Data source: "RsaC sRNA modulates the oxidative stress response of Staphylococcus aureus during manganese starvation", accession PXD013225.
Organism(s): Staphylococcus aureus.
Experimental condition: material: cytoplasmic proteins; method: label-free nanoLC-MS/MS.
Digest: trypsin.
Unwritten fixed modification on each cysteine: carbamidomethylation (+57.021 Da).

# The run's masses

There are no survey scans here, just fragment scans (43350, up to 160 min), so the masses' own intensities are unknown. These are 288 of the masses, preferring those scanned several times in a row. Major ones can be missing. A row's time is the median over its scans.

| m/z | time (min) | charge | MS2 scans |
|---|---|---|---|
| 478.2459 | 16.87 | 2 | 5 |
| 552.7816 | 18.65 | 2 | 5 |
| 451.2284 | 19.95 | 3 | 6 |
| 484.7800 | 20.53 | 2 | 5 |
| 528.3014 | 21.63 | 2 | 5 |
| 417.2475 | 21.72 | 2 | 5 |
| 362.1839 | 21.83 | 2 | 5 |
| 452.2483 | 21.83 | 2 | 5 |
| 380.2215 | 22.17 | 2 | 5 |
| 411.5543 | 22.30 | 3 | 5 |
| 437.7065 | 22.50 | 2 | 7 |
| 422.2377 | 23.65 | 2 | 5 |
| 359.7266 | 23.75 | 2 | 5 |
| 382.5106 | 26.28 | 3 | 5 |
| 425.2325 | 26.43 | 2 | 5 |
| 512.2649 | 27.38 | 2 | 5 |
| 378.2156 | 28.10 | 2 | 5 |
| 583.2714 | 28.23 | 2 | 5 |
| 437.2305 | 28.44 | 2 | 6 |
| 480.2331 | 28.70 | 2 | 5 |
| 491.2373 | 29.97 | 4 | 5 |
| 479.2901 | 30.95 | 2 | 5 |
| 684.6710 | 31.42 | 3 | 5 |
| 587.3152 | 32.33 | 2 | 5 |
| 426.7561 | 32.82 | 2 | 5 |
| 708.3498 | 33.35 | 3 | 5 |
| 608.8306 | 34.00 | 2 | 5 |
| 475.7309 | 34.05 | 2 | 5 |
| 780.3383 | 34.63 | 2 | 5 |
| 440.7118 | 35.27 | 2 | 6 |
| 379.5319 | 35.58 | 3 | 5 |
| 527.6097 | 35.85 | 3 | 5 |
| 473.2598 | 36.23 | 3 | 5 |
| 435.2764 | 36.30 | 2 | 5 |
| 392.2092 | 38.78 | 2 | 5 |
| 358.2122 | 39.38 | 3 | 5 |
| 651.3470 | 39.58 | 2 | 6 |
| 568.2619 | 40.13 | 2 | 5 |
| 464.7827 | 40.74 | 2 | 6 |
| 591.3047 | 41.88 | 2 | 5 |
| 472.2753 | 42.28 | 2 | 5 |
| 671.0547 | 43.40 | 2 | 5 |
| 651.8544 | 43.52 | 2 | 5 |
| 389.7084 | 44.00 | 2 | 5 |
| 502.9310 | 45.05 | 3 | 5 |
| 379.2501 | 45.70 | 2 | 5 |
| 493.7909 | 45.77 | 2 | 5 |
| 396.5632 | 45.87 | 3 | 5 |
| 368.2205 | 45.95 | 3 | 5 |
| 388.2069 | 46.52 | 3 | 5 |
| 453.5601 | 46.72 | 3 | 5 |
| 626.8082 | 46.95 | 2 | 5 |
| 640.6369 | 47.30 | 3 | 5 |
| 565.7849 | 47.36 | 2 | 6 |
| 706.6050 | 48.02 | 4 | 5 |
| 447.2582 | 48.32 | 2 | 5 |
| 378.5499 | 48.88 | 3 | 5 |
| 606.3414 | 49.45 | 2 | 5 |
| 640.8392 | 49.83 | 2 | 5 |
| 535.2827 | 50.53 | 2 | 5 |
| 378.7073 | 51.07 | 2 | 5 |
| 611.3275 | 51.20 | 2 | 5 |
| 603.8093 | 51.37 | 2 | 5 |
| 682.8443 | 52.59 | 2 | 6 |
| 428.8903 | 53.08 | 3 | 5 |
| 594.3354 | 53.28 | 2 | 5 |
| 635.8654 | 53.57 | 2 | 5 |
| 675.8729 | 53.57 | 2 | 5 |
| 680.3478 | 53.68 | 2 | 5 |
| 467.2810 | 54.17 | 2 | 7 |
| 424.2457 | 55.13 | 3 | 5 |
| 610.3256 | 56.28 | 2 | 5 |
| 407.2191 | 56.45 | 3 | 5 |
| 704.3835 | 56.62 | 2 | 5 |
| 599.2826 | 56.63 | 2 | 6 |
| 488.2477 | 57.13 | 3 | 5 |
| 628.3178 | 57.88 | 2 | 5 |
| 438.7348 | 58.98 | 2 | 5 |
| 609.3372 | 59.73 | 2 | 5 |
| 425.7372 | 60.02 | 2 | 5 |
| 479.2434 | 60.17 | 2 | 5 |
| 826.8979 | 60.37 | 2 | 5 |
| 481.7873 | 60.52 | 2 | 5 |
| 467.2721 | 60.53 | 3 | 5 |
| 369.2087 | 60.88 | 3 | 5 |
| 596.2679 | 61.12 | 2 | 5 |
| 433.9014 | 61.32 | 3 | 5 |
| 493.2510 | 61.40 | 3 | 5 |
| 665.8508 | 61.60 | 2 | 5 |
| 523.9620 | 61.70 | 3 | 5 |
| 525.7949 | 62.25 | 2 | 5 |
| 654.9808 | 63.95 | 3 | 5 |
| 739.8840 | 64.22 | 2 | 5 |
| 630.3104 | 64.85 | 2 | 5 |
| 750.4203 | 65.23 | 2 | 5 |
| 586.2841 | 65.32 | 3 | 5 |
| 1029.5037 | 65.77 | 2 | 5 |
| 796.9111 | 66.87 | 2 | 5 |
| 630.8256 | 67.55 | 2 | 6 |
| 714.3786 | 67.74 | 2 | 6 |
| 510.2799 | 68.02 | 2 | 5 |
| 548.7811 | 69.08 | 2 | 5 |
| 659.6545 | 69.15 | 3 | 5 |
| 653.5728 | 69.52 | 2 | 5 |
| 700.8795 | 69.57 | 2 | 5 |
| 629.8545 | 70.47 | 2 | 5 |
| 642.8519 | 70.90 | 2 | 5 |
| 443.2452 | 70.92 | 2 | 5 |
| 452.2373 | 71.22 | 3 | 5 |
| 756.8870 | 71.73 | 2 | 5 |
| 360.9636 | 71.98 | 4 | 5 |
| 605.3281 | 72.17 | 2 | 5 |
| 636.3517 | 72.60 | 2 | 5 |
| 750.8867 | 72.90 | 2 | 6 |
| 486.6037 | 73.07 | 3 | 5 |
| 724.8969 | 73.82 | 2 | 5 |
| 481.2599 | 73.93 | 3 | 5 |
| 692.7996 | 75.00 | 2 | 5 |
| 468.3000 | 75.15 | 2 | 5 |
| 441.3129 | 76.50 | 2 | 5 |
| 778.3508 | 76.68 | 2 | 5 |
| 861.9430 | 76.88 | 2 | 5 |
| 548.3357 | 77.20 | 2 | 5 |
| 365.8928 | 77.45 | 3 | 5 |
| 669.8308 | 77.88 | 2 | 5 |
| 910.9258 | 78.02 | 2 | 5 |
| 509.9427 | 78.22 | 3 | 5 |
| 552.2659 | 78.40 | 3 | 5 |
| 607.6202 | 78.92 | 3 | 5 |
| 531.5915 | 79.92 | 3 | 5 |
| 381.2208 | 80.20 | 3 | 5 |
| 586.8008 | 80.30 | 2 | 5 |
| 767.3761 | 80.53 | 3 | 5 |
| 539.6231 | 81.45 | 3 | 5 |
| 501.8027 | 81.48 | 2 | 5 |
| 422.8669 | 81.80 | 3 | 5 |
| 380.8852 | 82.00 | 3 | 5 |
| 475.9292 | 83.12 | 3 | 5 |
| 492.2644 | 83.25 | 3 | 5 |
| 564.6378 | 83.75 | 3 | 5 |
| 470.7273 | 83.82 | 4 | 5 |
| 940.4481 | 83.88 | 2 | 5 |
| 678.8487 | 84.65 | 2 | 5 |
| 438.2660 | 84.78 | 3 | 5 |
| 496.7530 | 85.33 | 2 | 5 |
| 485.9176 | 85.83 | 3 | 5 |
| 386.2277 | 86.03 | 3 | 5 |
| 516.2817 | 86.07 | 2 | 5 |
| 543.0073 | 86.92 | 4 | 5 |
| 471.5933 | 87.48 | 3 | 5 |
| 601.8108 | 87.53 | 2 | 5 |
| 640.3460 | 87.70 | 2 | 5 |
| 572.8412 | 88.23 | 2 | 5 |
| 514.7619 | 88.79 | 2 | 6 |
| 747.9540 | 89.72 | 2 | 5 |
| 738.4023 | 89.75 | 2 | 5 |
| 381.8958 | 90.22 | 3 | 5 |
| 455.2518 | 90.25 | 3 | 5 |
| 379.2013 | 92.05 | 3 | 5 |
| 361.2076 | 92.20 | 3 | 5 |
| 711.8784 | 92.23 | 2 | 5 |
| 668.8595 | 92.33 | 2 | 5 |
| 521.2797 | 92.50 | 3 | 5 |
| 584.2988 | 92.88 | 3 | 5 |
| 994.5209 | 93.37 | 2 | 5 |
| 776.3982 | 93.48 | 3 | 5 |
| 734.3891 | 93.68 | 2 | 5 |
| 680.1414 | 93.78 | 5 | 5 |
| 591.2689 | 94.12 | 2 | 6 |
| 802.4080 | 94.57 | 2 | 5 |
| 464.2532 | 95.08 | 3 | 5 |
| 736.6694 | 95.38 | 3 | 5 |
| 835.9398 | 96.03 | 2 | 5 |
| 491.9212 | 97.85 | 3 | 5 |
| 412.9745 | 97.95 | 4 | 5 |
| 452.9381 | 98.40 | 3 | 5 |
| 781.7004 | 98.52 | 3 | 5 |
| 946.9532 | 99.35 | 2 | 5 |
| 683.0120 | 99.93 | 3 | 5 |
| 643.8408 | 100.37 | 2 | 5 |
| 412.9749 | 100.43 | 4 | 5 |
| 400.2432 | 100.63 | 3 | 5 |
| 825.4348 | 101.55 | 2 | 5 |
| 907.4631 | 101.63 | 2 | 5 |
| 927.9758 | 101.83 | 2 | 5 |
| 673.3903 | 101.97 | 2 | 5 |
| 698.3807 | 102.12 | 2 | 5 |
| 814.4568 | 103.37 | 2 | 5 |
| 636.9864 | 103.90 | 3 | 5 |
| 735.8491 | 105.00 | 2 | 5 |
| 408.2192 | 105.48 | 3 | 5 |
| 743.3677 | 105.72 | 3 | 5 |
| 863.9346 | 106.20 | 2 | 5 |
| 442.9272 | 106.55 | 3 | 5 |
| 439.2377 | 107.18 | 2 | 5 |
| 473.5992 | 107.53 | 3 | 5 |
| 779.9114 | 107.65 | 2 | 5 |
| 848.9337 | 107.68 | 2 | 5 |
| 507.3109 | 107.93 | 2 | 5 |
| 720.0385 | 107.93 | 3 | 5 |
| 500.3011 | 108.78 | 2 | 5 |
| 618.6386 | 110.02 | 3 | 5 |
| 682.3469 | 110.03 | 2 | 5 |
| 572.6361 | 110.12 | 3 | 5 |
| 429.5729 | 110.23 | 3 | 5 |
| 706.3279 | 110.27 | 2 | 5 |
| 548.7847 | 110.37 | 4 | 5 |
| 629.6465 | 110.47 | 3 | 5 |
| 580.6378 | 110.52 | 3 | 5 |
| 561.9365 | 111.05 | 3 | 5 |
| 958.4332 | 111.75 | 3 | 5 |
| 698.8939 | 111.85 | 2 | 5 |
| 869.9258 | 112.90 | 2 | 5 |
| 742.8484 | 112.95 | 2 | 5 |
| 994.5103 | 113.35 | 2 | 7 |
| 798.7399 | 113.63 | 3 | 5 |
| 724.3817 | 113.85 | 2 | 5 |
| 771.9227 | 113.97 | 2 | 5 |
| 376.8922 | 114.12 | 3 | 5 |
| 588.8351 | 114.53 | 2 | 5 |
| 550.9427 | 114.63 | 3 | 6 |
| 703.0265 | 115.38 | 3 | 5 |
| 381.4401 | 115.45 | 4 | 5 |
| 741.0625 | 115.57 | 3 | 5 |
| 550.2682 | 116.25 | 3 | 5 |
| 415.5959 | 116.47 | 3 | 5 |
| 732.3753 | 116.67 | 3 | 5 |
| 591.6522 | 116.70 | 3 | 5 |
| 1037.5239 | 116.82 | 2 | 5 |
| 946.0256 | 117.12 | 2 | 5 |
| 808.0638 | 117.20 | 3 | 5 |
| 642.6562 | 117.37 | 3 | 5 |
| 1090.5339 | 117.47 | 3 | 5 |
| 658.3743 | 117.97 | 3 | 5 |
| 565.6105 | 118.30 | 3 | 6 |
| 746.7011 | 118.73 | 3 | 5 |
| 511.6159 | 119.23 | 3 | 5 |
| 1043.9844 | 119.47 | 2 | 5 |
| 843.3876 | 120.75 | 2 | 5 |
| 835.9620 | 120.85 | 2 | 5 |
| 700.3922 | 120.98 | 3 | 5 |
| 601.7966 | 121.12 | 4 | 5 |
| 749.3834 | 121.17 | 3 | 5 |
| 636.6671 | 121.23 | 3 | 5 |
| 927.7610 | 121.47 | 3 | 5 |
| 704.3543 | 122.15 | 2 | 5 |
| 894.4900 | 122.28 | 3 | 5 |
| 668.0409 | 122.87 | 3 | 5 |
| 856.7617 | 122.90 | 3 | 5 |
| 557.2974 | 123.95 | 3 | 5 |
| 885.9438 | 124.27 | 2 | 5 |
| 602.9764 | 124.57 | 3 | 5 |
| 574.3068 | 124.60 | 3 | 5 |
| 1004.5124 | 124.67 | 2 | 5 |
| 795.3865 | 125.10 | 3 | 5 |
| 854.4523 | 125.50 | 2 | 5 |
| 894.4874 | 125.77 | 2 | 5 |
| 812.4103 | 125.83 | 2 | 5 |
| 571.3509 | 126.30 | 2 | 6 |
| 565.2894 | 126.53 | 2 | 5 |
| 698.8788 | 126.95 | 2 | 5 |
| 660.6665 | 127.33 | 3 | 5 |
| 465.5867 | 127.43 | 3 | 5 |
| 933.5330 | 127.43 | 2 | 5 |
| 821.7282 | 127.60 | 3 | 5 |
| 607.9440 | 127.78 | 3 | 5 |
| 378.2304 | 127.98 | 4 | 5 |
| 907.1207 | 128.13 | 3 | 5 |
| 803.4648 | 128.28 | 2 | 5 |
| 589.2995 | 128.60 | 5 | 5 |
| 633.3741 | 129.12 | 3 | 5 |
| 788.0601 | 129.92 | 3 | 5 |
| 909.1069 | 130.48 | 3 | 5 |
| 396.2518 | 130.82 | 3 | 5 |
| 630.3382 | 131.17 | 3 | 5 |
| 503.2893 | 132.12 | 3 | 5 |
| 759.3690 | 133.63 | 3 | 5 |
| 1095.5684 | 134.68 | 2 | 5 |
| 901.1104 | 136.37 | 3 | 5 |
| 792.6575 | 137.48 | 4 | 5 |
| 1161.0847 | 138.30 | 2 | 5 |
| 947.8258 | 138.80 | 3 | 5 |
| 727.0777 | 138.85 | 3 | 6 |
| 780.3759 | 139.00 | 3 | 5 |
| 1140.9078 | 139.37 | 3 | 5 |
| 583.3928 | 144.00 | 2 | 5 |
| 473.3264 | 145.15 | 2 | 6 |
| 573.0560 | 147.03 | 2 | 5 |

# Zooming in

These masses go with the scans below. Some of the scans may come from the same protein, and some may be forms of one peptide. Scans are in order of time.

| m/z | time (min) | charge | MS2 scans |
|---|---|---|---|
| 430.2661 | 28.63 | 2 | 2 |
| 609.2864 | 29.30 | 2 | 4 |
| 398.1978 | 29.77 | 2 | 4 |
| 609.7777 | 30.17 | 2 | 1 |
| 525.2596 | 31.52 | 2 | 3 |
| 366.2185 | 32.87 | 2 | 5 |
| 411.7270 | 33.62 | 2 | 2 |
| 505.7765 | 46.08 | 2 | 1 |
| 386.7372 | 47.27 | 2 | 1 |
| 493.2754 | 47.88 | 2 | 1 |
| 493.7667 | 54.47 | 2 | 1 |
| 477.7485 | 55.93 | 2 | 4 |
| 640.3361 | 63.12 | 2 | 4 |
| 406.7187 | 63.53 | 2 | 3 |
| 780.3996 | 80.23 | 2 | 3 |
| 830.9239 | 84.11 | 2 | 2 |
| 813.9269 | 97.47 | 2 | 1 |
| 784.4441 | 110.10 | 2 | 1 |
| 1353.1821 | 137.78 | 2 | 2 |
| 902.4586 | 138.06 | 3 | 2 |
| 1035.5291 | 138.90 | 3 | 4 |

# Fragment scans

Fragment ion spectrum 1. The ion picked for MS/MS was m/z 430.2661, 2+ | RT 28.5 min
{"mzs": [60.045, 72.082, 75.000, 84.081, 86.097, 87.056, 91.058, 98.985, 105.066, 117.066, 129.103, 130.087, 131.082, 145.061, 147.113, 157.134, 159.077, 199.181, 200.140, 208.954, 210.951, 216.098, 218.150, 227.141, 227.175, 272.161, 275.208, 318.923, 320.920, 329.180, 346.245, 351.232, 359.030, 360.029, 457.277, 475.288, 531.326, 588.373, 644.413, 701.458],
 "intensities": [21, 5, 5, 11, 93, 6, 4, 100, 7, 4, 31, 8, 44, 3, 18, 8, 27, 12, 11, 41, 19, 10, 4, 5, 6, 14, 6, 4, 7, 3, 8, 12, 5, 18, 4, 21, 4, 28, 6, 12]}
Top candidate: SAIIEAKK
Estimated probability: 99%
Peaks accounted for:
60.05  a1
84.08  imm K-NH3
86.10  imm L/I
129.10  y1-H2O
130.09  y1-NH3
131.08  a2
147.11  y1
159.08  b2
199.18  int II-CO
200.14  int AK
227.18  int II
272.16  b3
275.21  y2
329.18  int EAK
346.25  y3
351.23  y6(2+)
457.28  y4-H2O
475.29  y4
588.37  y5
701.46  y6

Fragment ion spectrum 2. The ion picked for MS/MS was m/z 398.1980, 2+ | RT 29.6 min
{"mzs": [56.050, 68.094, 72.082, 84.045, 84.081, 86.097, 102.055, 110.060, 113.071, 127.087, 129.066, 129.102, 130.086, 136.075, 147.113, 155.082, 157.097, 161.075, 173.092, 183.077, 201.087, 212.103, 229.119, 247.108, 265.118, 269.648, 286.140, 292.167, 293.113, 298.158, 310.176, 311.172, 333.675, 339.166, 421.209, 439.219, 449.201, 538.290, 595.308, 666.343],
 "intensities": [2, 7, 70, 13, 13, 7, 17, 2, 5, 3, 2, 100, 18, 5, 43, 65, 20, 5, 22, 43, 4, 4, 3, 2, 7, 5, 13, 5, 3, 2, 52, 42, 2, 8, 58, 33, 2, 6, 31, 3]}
Top candidate: EAGVEYK
Estimated probability: 99%
Peaks accounted for:
72.08  imm V
84.05  imm E-H2O
84.08  imm K-NH3
102.06  a1
129.07  int AG
129.10  y1-H2O
130.09  y1-NH3
136.08  imm Y
147.11  y1
157.10  int GV
173.09  a2
183.08  b2-H2O
201.09  b2
229.12  int VE
265.12  int EY-CO
269.65  y4(2+)
286.14  int GVE
292.17  y2-H2O
293.11  int EY
298.16  y5(2+)
310.18  y2
333.68  y6(2+)
339.17  b4-H2O
421.21  y3-H2O
439.22  y3
449.20  int GVEY
538.29  y4
595.31  y5
666.34  y6

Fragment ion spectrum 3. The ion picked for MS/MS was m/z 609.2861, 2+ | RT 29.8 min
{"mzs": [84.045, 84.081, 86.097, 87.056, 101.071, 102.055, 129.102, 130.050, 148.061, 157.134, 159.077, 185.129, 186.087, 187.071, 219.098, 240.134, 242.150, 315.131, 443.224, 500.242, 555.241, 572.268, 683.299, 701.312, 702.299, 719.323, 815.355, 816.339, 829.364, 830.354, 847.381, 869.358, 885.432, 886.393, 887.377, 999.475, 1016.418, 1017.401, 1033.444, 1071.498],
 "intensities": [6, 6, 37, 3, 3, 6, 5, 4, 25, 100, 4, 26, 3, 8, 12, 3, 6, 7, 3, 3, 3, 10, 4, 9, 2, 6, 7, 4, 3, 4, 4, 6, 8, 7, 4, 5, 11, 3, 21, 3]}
Top candidate: AIGEQKEENAE
Estimated probability: 99%
Peaks accounted for:
84.05  imm E-H2O
84.08  imm K-NH3
86.10  imm L/I
87.06  imm N
101.07  imm Q
102.06  imm E
130.05  y1-H2O
148.06  y1
157.13  a2
159.08  int GE-CO
185.13  b2
186.09  int NA
187.07  int GE
219.10  y2
242.15  b3
315.13  y3-H2O
443.22  b8(2+)
500.24  b9(2+)
701.31  y6-H2O
702.30  y6-NH3
719.32  y6
829.36  y7-H2O
830.35  y7-NH3
847.38  y7
885.43  b8
999.48  b9
1016.42  y9-NH3
1033.44  y9

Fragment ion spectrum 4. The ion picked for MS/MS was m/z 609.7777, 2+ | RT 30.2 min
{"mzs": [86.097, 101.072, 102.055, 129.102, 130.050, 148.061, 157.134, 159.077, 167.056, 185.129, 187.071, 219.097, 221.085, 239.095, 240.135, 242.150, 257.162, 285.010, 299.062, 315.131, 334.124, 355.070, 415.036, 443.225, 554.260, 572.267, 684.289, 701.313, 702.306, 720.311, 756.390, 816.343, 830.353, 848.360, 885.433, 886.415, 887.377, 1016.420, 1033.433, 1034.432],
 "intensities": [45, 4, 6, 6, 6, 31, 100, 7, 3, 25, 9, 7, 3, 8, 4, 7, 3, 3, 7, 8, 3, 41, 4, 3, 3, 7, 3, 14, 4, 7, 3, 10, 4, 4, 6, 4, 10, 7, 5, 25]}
Compared with scan 3, this peptide measures about 0.98 Da heavier. The peaks in common include scan 3's b2, b3, b8, b8(2+), y1 and y2. Shifted by that mass: that scan's y6 to 720.31, y7 to 848.36, y9 to 1034.43.
Top candidate: AIGEQKEEN(+0.98)AE
Estimated probability: 99%
Peaks accounted for:
86.10  imm L/I
101.07  imm Q
102.06  imm E
130.05  y1-H2O
148.06  y1
157.13  a2
159.08  int GE-CO
185.13  b2
187.07  int GE
219.10  y2
242.15  b3
257.16  int QK
315.13  int GEQ
334.12  y3
443.23  b8(2+)
702.31  y6-H2O
720.31  y6
756.39  b7
830.35  y7-H2O
848.36  y7
885.43  b8
1016.42  y9-H2O
1034.43  y9

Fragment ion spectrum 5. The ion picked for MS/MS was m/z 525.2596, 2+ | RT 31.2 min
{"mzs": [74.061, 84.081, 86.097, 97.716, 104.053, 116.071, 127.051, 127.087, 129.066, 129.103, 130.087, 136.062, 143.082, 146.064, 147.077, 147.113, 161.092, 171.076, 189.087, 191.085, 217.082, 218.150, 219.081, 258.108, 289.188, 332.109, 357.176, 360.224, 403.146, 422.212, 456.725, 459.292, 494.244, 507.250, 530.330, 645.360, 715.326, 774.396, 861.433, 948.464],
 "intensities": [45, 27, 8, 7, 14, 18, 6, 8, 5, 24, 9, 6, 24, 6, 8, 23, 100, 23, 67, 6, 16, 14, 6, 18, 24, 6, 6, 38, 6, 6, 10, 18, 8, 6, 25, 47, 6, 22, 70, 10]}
Top candidate: TSSEDAVAAAK
Estimated probability: 99%
Peaks accounted for:
74.06  a1
84.08  imm K-NH3
129.10  y1-H2O
130.09  y1-NH3
143.08  int AA
147.11  y1
161.09  a2
171.08  b2-H2O
189.09  b2
217.08  int SE
218.15  y2
258.11  b3-H2O
289.19  y3
332.11  int SED
357.18  int DAVA
360.22  y4
403.15  int SEDA
422.21  y9-H2O(2+)
459.29  y5
530.33  y6
645.36  y7
774.40  y8
861.43  y9
948.46  y10

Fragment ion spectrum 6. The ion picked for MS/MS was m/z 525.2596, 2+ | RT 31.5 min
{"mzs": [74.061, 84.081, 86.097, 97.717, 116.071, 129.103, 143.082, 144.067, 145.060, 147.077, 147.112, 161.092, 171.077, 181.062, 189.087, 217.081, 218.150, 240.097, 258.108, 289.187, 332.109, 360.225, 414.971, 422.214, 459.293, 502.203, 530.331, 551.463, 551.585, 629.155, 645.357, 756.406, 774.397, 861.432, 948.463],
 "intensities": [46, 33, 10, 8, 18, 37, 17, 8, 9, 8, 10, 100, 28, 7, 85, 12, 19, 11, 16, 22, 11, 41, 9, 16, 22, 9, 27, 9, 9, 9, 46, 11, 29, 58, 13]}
The same precursor as scan 5 and at about the same time. Recurring here: scan 5's y3, y4, y5, y6, y7, y8, y9 and y10.
Top candidate: TSSEDAVAAAK
Estimated probability: 99%
Peaks accounted for:
74.06  a1
84.08  imm K-NH3
129.10  y1-H2O
143.08  int AA
147.11  y1
161.09  a2
171.08  b2-H2O
189.09  b2
217.08  int SE
218.15  y2
258.11  b3-H2O
289.19  y3
332.11  int SED
360.23  y4
422.21  y9-H2O(2+)
459.29  y5
530.33  y6
645.36  y7
774.40  y8
861.43  y9
948.46  y10

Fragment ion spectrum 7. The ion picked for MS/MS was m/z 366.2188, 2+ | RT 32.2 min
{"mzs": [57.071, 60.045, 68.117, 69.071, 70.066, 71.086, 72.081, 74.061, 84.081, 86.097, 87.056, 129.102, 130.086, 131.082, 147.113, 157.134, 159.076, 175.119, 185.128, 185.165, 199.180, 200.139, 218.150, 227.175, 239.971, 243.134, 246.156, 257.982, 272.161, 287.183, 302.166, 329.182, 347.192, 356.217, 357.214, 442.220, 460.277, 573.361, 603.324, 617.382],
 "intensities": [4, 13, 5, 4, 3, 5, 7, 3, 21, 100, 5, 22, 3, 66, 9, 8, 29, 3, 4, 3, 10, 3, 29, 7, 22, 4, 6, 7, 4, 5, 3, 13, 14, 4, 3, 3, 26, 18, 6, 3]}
Compared with scan 1, this peptide measures about 128.09 Da lighter. The peaks in common include that scan's b2, b3 and y1. Shifted by that mass, divided by the ion's charge: scan 1's y3 to 218.15 (y2 here), y4 to 347.19 (y3 here), y5 to 460.28 (y4 here), y6 to 573.36 (y5 here), y6(2+) to 287.18 (y5(2+) here).
Top candidate: SAIIEAK
Estimated probability: 99%
Peaks accounted for:
60.05  a1
84.08  imm K-NH3
86.10  imm L/I
129.10  y1-H2O
130.09  y1-NH3
131.08  a2
147.11  y1
157.13  int AI-CO
159.08  b2
185.13  int AI
199.18  int II-CO
200.14  y2-H2O
218.15  y2
227.18  int II
243.13  int IE
272.16  b3
287.18  y5(2+)
329.18  y3-H2O
347.19  y3
356.22  int IIE
357.21  precursor-H2O(2+)
460.28  y4
573.36  y5

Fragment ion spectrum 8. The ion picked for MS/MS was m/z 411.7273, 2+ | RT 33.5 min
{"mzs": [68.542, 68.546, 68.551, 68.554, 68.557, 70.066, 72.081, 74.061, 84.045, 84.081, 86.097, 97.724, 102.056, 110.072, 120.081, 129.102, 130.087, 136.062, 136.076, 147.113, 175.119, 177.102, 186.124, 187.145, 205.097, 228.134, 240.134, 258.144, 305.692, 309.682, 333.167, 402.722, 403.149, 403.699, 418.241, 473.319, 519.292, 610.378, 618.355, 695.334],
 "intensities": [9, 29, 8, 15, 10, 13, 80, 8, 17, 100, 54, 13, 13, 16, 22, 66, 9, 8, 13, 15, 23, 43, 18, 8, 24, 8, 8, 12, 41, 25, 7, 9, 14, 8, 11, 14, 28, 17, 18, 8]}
Top candidate: GFVTKDR
Estimated probability: 95%
Peaks accounted for:
72.08  imm V
74.06  imm T
84.08  imm K-NH3
120.08  imm F
175.12  y1
177.10  a2
205.10  b2
309.68  y5(2+)
402.72  precursor-H2O(2+)
418.24  y3
519.29  y4
618.36  y5

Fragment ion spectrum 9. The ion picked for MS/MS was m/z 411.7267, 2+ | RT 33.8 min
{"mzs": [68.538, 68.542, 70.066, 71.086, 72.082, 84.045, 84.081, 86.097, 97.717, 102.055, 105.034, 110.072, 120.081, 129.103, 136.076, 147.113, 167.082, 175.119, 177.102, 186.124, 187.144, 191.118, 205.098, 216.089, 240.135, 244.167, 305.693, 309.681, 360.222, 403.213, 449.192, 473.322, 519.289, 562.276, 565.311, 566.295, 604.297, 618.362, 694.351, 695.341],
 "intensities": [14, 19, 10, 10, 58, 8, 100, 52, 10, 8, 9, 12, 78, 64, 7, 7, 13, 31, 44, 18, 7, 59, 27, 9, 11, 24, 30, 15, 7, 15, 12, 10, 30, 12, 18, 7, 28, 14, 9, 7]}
Same precursor as scan 8 and at about the same time. The peaks in common include scan 8's b2, y1, y4, y5 and y5(2+).
Top candidate: GFVTKDR
Estimated probability: 85%
Peaks accounted for:
72.08  imm V
84.08  imm K-NH3
120.08  imm F
175.12  y1
177.10  a2
205.10  b2
309.68  y5(2+)
403.21  precursor-NH3(2+)
519.29  y4
618.36  y5

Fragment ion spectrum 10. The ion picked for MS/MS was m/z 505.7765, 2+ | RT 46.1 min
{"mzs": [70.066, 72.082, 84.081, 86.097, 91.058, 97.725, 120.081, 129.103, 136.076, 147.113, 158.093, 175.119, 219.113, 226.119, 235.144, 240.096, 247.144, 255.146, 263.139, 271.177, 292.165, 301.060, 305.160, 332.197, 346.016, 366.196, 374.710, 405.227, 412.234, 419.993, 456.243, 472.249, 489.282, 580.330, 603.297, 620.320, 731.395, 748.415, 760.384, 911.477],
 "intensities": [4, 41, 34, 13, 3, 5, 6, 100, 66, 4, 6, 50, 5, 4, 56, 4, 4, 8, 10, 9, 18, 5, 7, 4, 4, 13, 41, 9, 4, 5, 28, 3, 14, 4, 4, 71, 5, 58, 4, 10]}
Top candidate: VYKNTMVR
Estimated probability: 99%
Peaks accounted for:
72.08  imm V
84.08  imm K-NH3
136.08  imm Y
158.09  y1-NH3
175.12  y1
235.14  a2
263.14  b2
292.17  int YK
366.20  y6-NH3(2+)
374.71  y6(2+)
405.23  y3
456.24  y7(2+)
603.30  y5-NH3
620.32  y5
748.42  y6
911.48  y7

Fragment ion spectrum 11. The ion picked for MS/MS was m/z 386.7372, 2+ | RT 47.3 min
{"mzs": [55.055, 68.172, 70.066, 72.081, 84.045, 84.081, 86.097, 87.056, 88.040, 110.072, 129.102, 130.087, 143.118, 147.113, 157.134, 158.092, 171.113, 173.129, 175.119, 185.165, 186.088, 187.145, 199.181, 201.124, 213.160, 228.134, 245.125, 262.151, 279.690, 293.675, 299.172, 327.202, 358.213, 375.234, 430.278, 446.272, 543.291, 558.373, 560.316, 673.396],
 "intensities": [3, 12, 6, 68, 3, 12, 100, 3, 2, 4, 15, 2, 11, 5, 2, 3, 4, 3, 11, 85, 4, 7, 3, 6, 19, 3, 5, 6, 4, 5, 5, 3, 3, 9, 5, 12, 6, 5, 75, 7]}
Top candidate: VINALSR
Estimated probability: 99%
Peaks accounted for:
72.08  imm V
86.10  imm L/I
87.06  imm N
158.09  y1-NH3
173.13  int LS-CO
175.12  y1
185.17  a2
186.09  int NA
201.12  int LS
213.16  b2
228.13  int IN
245.13  y2-NH3
262.15  y2
299.17  int INA
327.20  b3
358.21  y3-NH3
375.23  y3
446.27  y4
543.29  y5-NH3
560.32  y5
673.40  y6

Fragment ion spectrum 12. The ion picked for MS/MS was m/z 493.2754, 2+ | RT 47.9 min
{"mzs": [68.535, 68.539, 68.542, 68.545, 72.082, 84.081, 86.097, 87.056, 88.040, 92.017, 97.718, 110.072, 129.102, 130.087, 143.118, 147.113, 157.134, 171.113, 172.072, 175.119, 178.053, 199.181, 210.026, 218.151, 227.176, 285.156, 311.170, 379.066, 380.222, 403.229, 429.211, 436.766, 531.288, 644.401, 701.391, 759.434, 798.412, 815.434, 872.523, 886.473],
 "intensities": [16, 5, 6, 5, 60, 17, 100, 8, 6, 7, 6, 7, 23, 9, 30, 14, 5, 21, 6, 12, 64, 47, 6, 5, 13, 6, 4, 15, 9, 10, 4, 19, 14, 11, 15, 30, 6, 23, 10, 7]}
Top candidate: VANGLQVER
Estimated probability: 99%
Peaks accounted for:
72.08  imm V
86.10  imm L/I
87.06  imm N
143.12  a2
171.11  b2
172.07  int NG
175.12  y1
285.16  b3
403.23  y3
531.29  y4
701.39  y6
798.41  y7-NH3
815.43  y7
886.47  y8

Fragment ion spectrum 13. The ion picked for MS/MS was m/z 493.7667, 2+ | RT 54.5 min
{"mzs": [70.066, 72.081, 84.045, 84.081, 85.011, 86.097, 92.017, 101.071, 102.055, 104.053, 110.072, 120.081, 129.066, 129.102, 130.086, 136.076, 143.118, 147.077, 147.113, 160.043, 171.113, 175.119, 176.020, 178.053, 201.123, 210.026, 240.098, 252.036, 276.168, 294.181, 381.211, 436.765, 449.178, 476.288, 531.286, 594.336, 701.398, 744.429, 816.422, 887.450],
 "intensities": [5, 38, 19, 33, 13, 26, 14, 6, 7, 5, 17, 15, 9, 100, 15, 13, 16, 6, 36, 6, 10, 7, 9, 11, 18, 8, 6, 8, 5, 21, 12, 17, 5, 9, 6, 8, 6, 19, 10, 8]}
Compared with scan 12, the neutral mass is about 0.98 Da heavier. The peaks in common include that scan's b2, y1, y4 and y6. Shifted by that mass: scan 12's y7 to 816.42, y8 to 887.45.
Top candidate: VAN(+0.98)GLQVER
Estimated probability: 85%
Peaks accounted for:
72.08  imm V
84.05  imm E-H2O
86.10  imm L/I
101.07  imm Q
102.06  imm E
143.12  a2
171.11  b2
175.12  y1
531.29  y4
701.40  y6
816.42  y7
887.45  y8

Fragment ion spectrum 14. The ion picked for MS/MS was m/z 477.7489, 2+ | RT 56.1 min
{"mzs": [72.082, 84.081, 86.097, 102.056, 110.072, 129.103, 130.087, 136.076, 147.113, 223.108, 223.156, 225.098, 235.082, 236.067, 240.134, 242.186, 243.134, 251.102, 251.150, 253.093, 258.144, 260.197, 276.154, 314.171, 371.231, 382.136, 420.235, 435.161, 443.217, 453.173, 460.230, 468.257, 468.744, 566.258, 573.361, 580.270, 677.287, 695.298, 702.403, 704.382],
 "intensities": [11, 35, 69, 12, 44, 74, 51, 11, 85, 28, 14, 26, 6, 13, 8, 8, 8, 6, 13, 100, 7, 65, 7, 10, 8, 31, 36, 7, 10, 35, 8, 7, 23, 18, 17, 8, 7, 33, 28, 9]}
Top candidate: DHEALEIK
Estimated probability: 99%
Peaks accounted for:
84.08  imm K-NH3
86.10  imm L/I
102.06  imm E
110.07  imm H
129.10  y1-H2O
130.09  y1-NH3
147.11  y1
225.10  a2
235.08  b2-H2O
242.19  y2-H2O
243.13  int LE
253.09  b2
260.20  y2
314.17  int EAL
371.23  y3-H2O
382.14  b3
420.24  y7(2+)
435.16  b4-H2O
443.22  int EALE
453.17  b4
468.74  precursor-H2O(2+)
566.26  b5
573.36  y5
677.29  b6-H2O
695.30  b6
702.40  y6

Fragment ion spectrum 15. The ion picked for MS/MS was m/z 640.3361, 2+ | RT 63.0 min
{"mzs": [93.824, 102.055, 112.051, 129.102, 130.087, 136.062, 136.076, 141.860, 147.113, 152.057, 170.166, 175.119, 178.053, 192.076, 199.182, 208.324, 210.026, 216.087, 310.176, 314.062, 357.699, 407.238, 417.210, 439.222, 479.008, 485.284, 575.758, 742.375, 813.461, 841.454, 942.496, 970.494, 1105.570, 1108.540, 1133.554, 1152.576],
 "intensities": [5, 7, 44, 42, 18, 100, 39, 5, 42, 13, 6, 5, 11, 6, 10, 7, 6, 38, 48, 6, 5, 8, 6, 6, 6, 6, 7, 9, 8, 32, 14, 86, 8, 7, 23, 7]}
Relative to scan 2, the neutral mass is about 484.28 Da heavier. The peaks in common include that scan's y1, y2 and y3.
Top candidate: SQLREAGVEYK
Estimated probability: 99%
Peaks accounted for:
102.06  imm E
129.10  y1-H2O
130.09  y1-NH3
136.08  imm Y
147.11  y1
310.18  y2
439.22  y3
485.28  b4
742.38  b7
813.46  a8
841.45  b8
942.50  a9
970.49  b9
1105.57  a10
1133.55  b10

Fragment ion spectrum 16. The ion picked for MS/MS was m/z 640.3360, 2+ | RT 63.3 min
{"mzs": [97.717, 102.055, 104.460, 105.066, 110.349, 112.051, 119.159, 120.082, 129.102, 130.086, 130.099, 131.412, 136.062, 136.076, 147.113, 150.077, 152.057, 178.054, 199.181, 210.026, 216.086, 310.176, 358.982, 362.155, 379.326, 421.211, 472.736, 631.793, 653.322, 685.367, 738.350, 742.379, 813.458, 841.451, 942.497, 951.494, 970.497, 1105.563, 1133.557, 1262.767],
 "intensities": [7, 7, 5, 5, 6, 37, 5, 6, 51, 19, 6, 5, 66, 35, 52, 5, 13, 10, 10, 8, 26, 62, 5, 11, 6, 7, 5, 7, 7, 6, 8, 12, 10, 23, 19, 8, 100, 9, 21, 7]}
Same precursor as scan 15 and at about the same time. The peaks in common include that scan's b7, b8, b9, b10, y1 and y2.
Top candidate: SQLREAGVEYK
Estimated probability: 99%
Peaks accounted for:
102.06  imm E
129.10  y1-H2O
130.09  y1-NH3
136.08  imm Y
147.11  y1
310.18  y2
421.21  y3-H2O
685.37  b6
742.38  b7
813.46  a8
841.45  b8
942.50  a9
951.49  y8
970.50  b9
1105.56  a10
1133.56  b10

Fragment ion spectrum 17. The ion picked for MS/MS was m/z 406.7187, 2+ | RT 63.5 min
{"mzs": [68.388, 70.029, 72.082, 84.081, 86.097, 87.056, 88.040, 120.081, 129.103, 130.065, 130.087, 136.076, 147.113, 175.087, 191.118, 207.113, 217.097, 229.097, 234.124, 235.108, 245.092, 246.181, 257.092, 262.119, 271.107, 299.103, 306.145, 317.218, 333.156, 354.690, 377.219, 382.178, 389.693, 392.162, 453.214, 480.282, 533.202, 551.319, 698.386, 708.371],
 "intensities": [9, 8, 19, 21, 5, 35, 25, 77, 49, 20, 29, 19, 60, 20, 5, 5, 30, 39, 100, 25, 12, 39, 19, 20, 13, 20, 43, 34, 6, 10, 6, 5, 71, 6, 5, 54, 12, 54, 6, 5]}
Top candidate: NFAYAVK
Estimated probability: 99%
Peaks accounted for:
72.08  imm V
84.08  imm K-NH3
87.06  a1
120.08  imm F
129.10  y1-H2O
130.09  y1-NH3
136.08  imm Y
147.11  y1
207.11  int AY-CO
234.12  a2
235.11  int AY
245.09  b2-NH3
246.18  y2
262.12  b2
306.15  int AYA
317.22  y3
333.16  b3
382.18  int FAY
453.21  int FAYA
480.28  y4
551.32  y5
698.39  y6

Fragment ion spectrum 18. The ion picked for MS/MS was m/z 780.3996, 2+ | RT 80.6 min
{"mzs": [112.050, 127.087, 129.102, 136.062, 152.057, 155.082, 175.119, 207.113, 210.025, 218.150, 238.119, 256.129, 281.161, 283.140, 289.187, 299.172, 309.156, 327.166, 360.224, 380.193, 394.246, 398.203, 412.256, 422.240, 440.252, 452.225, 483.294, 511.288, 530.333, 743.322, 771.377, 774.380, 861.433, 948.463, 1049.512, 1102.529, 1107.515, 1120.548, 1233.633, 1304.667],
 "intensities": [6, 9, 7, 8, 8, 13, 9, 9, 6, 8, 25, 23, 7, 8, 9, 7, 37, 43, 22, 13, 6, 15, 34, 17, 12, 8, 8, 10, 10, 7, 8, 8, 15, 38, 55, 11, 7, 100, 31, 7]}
Against scan 5, this peptide measures about 510.28 Da heavier. Recurring here: that scan's y2, y3, y4, y6, y9 and y10.
Top candidate: GPTAIATSSEDAVAAAK
Estimated probability: 99%
Peaks accounted for:
127.09  a2
129.10  y1-H2O
155.08  b2
218.15  y2
238.12  b3-H2O
256.13  b3
289.19  y3
299.17  a4
309.16  b4-H2O
327.17  b4
360.22  y4
412.26  a5
422.24  b5-H2O
440.25  b5
483.29  a6
511.29  b6
530.33  y6
861.43  y9
948.46  y10
1049.51  y11
1102.53  y12-H2O
1120.55  y12
1233.63  y13
1304.67  y14

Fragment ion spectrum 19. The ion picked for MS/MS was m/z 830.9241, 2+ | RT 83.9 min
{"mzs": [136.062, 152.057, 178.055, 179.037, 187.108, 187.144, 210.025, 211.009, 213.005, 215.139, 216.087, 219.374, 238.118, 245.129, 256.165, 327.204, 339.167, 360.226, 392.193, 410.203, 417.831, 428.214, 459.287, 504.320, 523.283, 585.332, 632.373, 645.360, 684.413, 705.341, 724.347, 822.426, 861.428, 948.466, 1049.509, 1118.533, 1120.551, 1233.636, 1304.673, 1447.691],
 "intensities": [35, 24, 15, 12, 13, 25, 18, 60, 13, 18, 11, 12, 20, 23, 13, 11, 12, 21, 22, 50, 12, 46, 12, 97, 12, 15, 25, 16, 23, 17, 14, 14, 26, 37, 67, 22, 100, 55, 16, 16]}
Against scan 18, the neutral mass is about 101.05 Da heavier. Recurring here: scan 18's y4, y9, y10, y11, y12, y13 and y14. Shifted by that mass: that scan's b4 to 428.21 (b5 here).
Top candidate: TGPTAIATSSEDAVAAAK
Estimated probability: 99%
Peaks accounted for:
238.12  b3-H2O
256.17  int AIA
339.17  b4-H2O
360.23  y4
410.20  b5-H2O
428.21  b5
459.29  y5
523.28  b6-H2O
645.36  y7
861.43  y9
948.47  y10
1049.51  y11
1120.55  y12
1233.64  y13
1304.67  y14

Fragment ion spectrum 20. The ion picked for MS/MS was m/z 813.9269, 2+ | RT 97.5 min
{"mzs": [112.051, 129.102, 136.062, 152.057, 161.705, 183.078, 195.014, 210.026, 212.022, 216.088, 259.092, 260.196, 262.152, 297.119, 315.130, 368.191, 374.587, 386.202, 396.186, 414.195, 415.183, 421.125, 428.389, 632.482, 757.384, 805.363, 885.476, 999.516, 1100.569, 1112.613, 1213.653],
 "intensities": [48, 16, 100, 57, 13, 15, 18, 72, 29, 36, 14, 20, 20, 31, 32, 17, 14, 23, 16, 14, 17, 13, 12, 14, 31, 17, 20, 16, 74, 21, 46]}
Top candidate: EANVITNAPILNDSR
Estimated probability: 90%
Peaks accounted for:
183.08  b2-H2O
262.15  y2
297.12  b3-H2O
315.13  b3
386.20  a4
396.19  b4-H2O
414.20  b4
885.48  y8
999.52  y9
1100.57  y10
1213.65  y11

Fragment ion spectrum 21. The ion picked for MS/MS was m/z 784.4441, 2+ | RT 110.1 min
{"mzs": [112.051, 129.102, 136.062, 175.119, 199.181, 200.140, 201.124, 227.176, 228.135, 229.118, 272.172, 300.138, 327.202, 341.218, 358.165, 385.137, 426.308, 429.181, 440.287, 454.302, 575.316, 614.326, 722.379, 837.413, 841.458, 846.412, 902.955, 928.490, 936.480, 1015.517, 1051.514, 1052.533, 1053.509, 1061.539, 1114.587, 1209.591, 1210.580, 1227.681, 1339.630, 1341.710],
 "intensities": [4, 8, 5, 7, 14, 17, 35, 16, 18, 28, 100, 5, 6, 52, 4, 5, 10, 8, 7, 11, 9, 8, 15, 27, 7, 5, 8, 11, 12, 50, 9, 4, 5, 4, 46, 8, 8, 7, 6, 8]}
Top candidate: ILNIVSSNIVQDPR
Estimated probability: 99%
Peaks accounted for:
175.12  y1
199.18  a2
200.14  int LN-CO
227.18  b2
228.14  int LN
272.17  y2
327.20  int NIV
341.22  b3
426.31  a4
440.29  int LNIV
454.30  b4
614.33  y5
841.46  y7
928.49  y8
1015.52  y9
1114.59  y10
1227.68  y11
1341.71  y12

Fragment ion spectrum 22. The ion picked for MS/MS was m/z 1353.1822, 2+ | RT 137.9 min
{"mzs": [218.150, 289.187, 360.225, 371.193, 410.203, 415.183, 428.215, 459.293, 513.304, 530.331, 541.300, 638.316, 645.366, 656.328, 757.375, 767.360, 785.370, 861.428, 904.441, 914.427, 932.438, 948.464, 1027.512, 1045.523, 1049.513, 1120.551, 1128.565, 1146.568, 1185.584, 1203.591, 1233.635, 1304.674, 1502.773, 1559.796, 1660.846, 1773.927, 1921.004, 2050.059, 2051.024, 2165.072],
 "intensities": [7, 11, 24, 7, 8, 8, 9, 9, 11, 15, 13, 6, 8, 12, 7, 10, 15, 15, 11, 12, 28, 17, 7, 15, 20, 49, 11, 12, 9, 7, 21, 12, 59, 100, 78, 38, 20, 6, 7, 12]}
Compared with scan 19, the neutral mass is about 1044.52 Da heavier. The peaks in common include scan 19's y4, y5, y9, y10, y11, y12, y13 and y14.
Top candidate: AGIEGLDEFLTGPTAIATSSEDAVAAAK
Estimated probability: 99%
Peaks accounted for:
218.15  y2
289.19  y3
360.23  y4
371.19  b4
410.20  b5-H2O
415.18  int EGLD
428.22  b5
459.29  y5
513.30  y6-NH3
530.33  y6
541.30  b6
638.32  b7-H2O
656.33  b7
757.38  y8-NH3
767.36  b8-H2O
785.37  b8
861.43  y9
904.44  a9
914.43  b9-H2O
932.44  b9
948.46  y10
1027.51  b10-H2O
1045.52  b10
1049.51  y11
1120.55  y12
1128.57  b11-H2O
1146.57  b11
1185.58  b12-H2O
1203.59  b12
1233.64  y13
1304.67  y14
1502.77  y16
1559.80  y17
1660.85  y18
1773.93  y19
1921.00  y20
2165.07  y22

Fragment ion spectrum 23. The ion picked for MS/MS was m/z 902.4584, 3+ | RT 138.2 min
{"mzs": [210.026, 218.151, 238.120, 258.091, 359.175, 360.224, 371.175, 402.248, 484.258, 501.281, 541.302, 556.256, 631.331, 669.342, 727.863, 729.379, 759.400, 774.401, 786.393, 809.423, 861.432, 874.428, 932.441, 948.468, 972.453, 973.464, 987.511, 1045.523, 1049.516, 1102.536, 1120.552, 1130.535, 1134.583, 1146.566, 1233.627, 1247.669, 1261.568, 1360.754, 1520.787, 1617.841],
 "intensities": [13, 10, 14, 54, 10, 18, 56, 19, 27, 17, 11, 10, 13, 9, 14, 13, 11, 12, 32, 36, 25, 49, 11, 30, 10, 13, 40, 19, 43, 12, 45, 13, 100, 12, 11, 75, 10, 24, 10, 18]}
The same neutral mass as scan 22, in a different charge state and at about the same time. Recurring here: that scan's b11, y2, y4, y9, y10, y11, y12 and y13.
Top candidate: AGIEGLDEFLTGPTAIATSSEDAVAAAK
Estimated probability: 90%
Peaks accounted for:
218.15  y2
360.22  y4
541.30  b6
774.40  y8
861.43  y9
932.44  b9
948.47  y10
1045.52  b10
1049.52  y11
1102.54  y12-H2O
1120.55  y12
1146.57  b11
1233.63  y13
Likely co-fragmented peptide: NMITGAAQMDGGILVVSAADGPMPQTR (3+), giving b3 359.18, y4 501.28, y7 786.39, y9 972.45, y11 1130.54

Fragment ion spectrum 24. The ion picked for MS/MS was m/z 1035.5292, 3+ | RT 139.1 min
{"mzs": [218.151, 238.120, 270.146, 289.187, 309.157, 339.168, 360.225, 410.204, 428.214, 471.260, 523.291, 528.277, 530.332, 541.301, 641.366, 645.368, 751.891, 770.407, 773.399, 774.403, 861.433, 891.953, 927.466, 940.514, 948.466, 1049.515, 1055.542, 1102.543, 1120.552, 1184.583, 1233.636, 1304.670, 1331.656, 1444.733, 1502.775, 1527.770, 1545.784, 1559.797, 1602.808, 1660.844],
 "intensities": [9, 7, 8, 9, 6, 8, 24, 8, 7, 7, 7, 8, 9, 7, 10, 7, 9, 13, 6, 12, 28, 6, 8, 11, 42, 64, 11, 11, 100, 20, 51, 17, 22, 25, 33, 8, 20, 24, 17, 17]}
Against scan 23, the neutral mass is about 399.21 Da heavier. Shared peaks include scan 23's y2, y4, y8, y9, y10, y11, y12 and y13. Shifted by that mass: that scan's b6 to 940.51 (b10 here), b9 to 1331.66 (b13 here), b10 to 1444.73 (b14 here), b11 to 1545.78 (b15 here).
Top candidate: AAEKAGIEGLDEFLTGPTAIATSSEDAVAAAK
Estimated probability: 99%
Peaks accounted for:
218.15  y2
270.15  int PTA
289.19  y3
360.23  y4
471.26  b5
528.28  b6
530.33  y6
641.37  b7
751.89  y16(2+)
770.41  b8
773.40  b15(2+)
774.40  y8
861.43  y9
891.95  b18-H2O(2+)
927.47  b19-H2O(2+)
940.51  b10
948.47  y10
1049.52  y11
1055.54  b11
1102.54  y12-H2O
1120.55  y12
1184.58  b12
1233.64  y13
1304.67  y14
1331.66  b13
1444.73  b14
1502.78  y16
1527.77  b15-H2O
1545.78  b15
1559.80  y17
1602.81  b16
1660.84  y18

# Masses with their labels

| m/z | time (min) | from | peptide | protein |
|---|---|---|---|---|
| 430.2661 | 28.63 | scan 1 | SAIIEAKK | rplJ |
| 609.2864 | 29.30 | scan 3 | AIGEQKEENAE | rplJ |
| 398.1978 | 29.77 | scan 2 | EAGVEYK | rplJ |
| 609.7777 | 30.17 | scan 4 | AIGEQKEEN(+0.98)AE | rplJ |
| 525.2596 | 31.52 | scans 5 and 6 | TSSEDAVAAAK | rplJ |
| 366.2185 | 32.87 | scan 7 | SAIIEAK | rplJ |
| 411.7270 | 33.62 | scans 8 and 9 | GFVTKDR | polX |
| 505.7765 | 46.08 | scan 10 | VYKNTMVR | rplJ |
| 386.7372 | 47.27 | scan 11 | VINALSR | polX |
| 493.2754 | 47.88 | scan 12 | VANGLQVER | polX |
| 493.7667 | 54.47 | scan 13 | VAN(+0.98)GLQVER | polX |
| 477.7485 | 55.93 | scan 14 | DHEALEIK | rplJ |
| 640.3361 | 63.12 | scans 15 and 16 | SQLREAGVEYK | rplJ |
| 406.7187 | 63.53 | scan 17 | NFAYAVK | rplJ |
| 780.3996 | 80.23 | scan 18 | GPTAIATSSEDAVAAAK | rplJ |
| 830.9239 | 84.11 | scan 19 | TGPTAIATSSEDAVAAAK | rplJ |
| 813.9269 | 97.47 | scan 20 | EANVITNAPILNDSR | Capsular biosynthesis protein (A0AA40JK26) |
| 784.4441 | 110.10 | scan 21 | ILNIVSSNIVQDPR | Capsular biosynthesis protein (A0AA40JK26) |
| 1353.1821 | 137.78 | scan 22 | AGIEGLDEFLTGPTAIATSSEDAVAAAK | rplJ |
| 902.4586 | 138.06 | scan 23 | AGIEGLDEFLTGPTAIATSSEDAVAAAK | rplJ |
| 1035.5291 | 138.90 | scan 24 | AAEKAGIEGLDEFLTGPTAIATSSEDAVAAAK | rplJ |

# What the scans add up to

- Scans 1, 2, 3, 4, 5, 6, 7, 10, 14, 15, 16, 17, 18, 19, 22, 23 and 24: 13 peptides of Large ribosomal subunit protein uL10 (rplJ, P66048). These scans cover residues 2-9, 43-61, 63-94, 102-109 and 149-166 of its 166 residues.
- Scans 8, 9, 11, 12 and 13: 3 peptides of DNA polymerase beta (polX, A0A3A3AL37). These scans cover residues 375-383 and 542-555 of its 570 residues.
- Scans 20 and 21: 2 peptides of Capsular biosynthesis protein (QU38_14995, A0AA40JK26). These scans cover residues 3-16 and 170-184 of its 369 residues.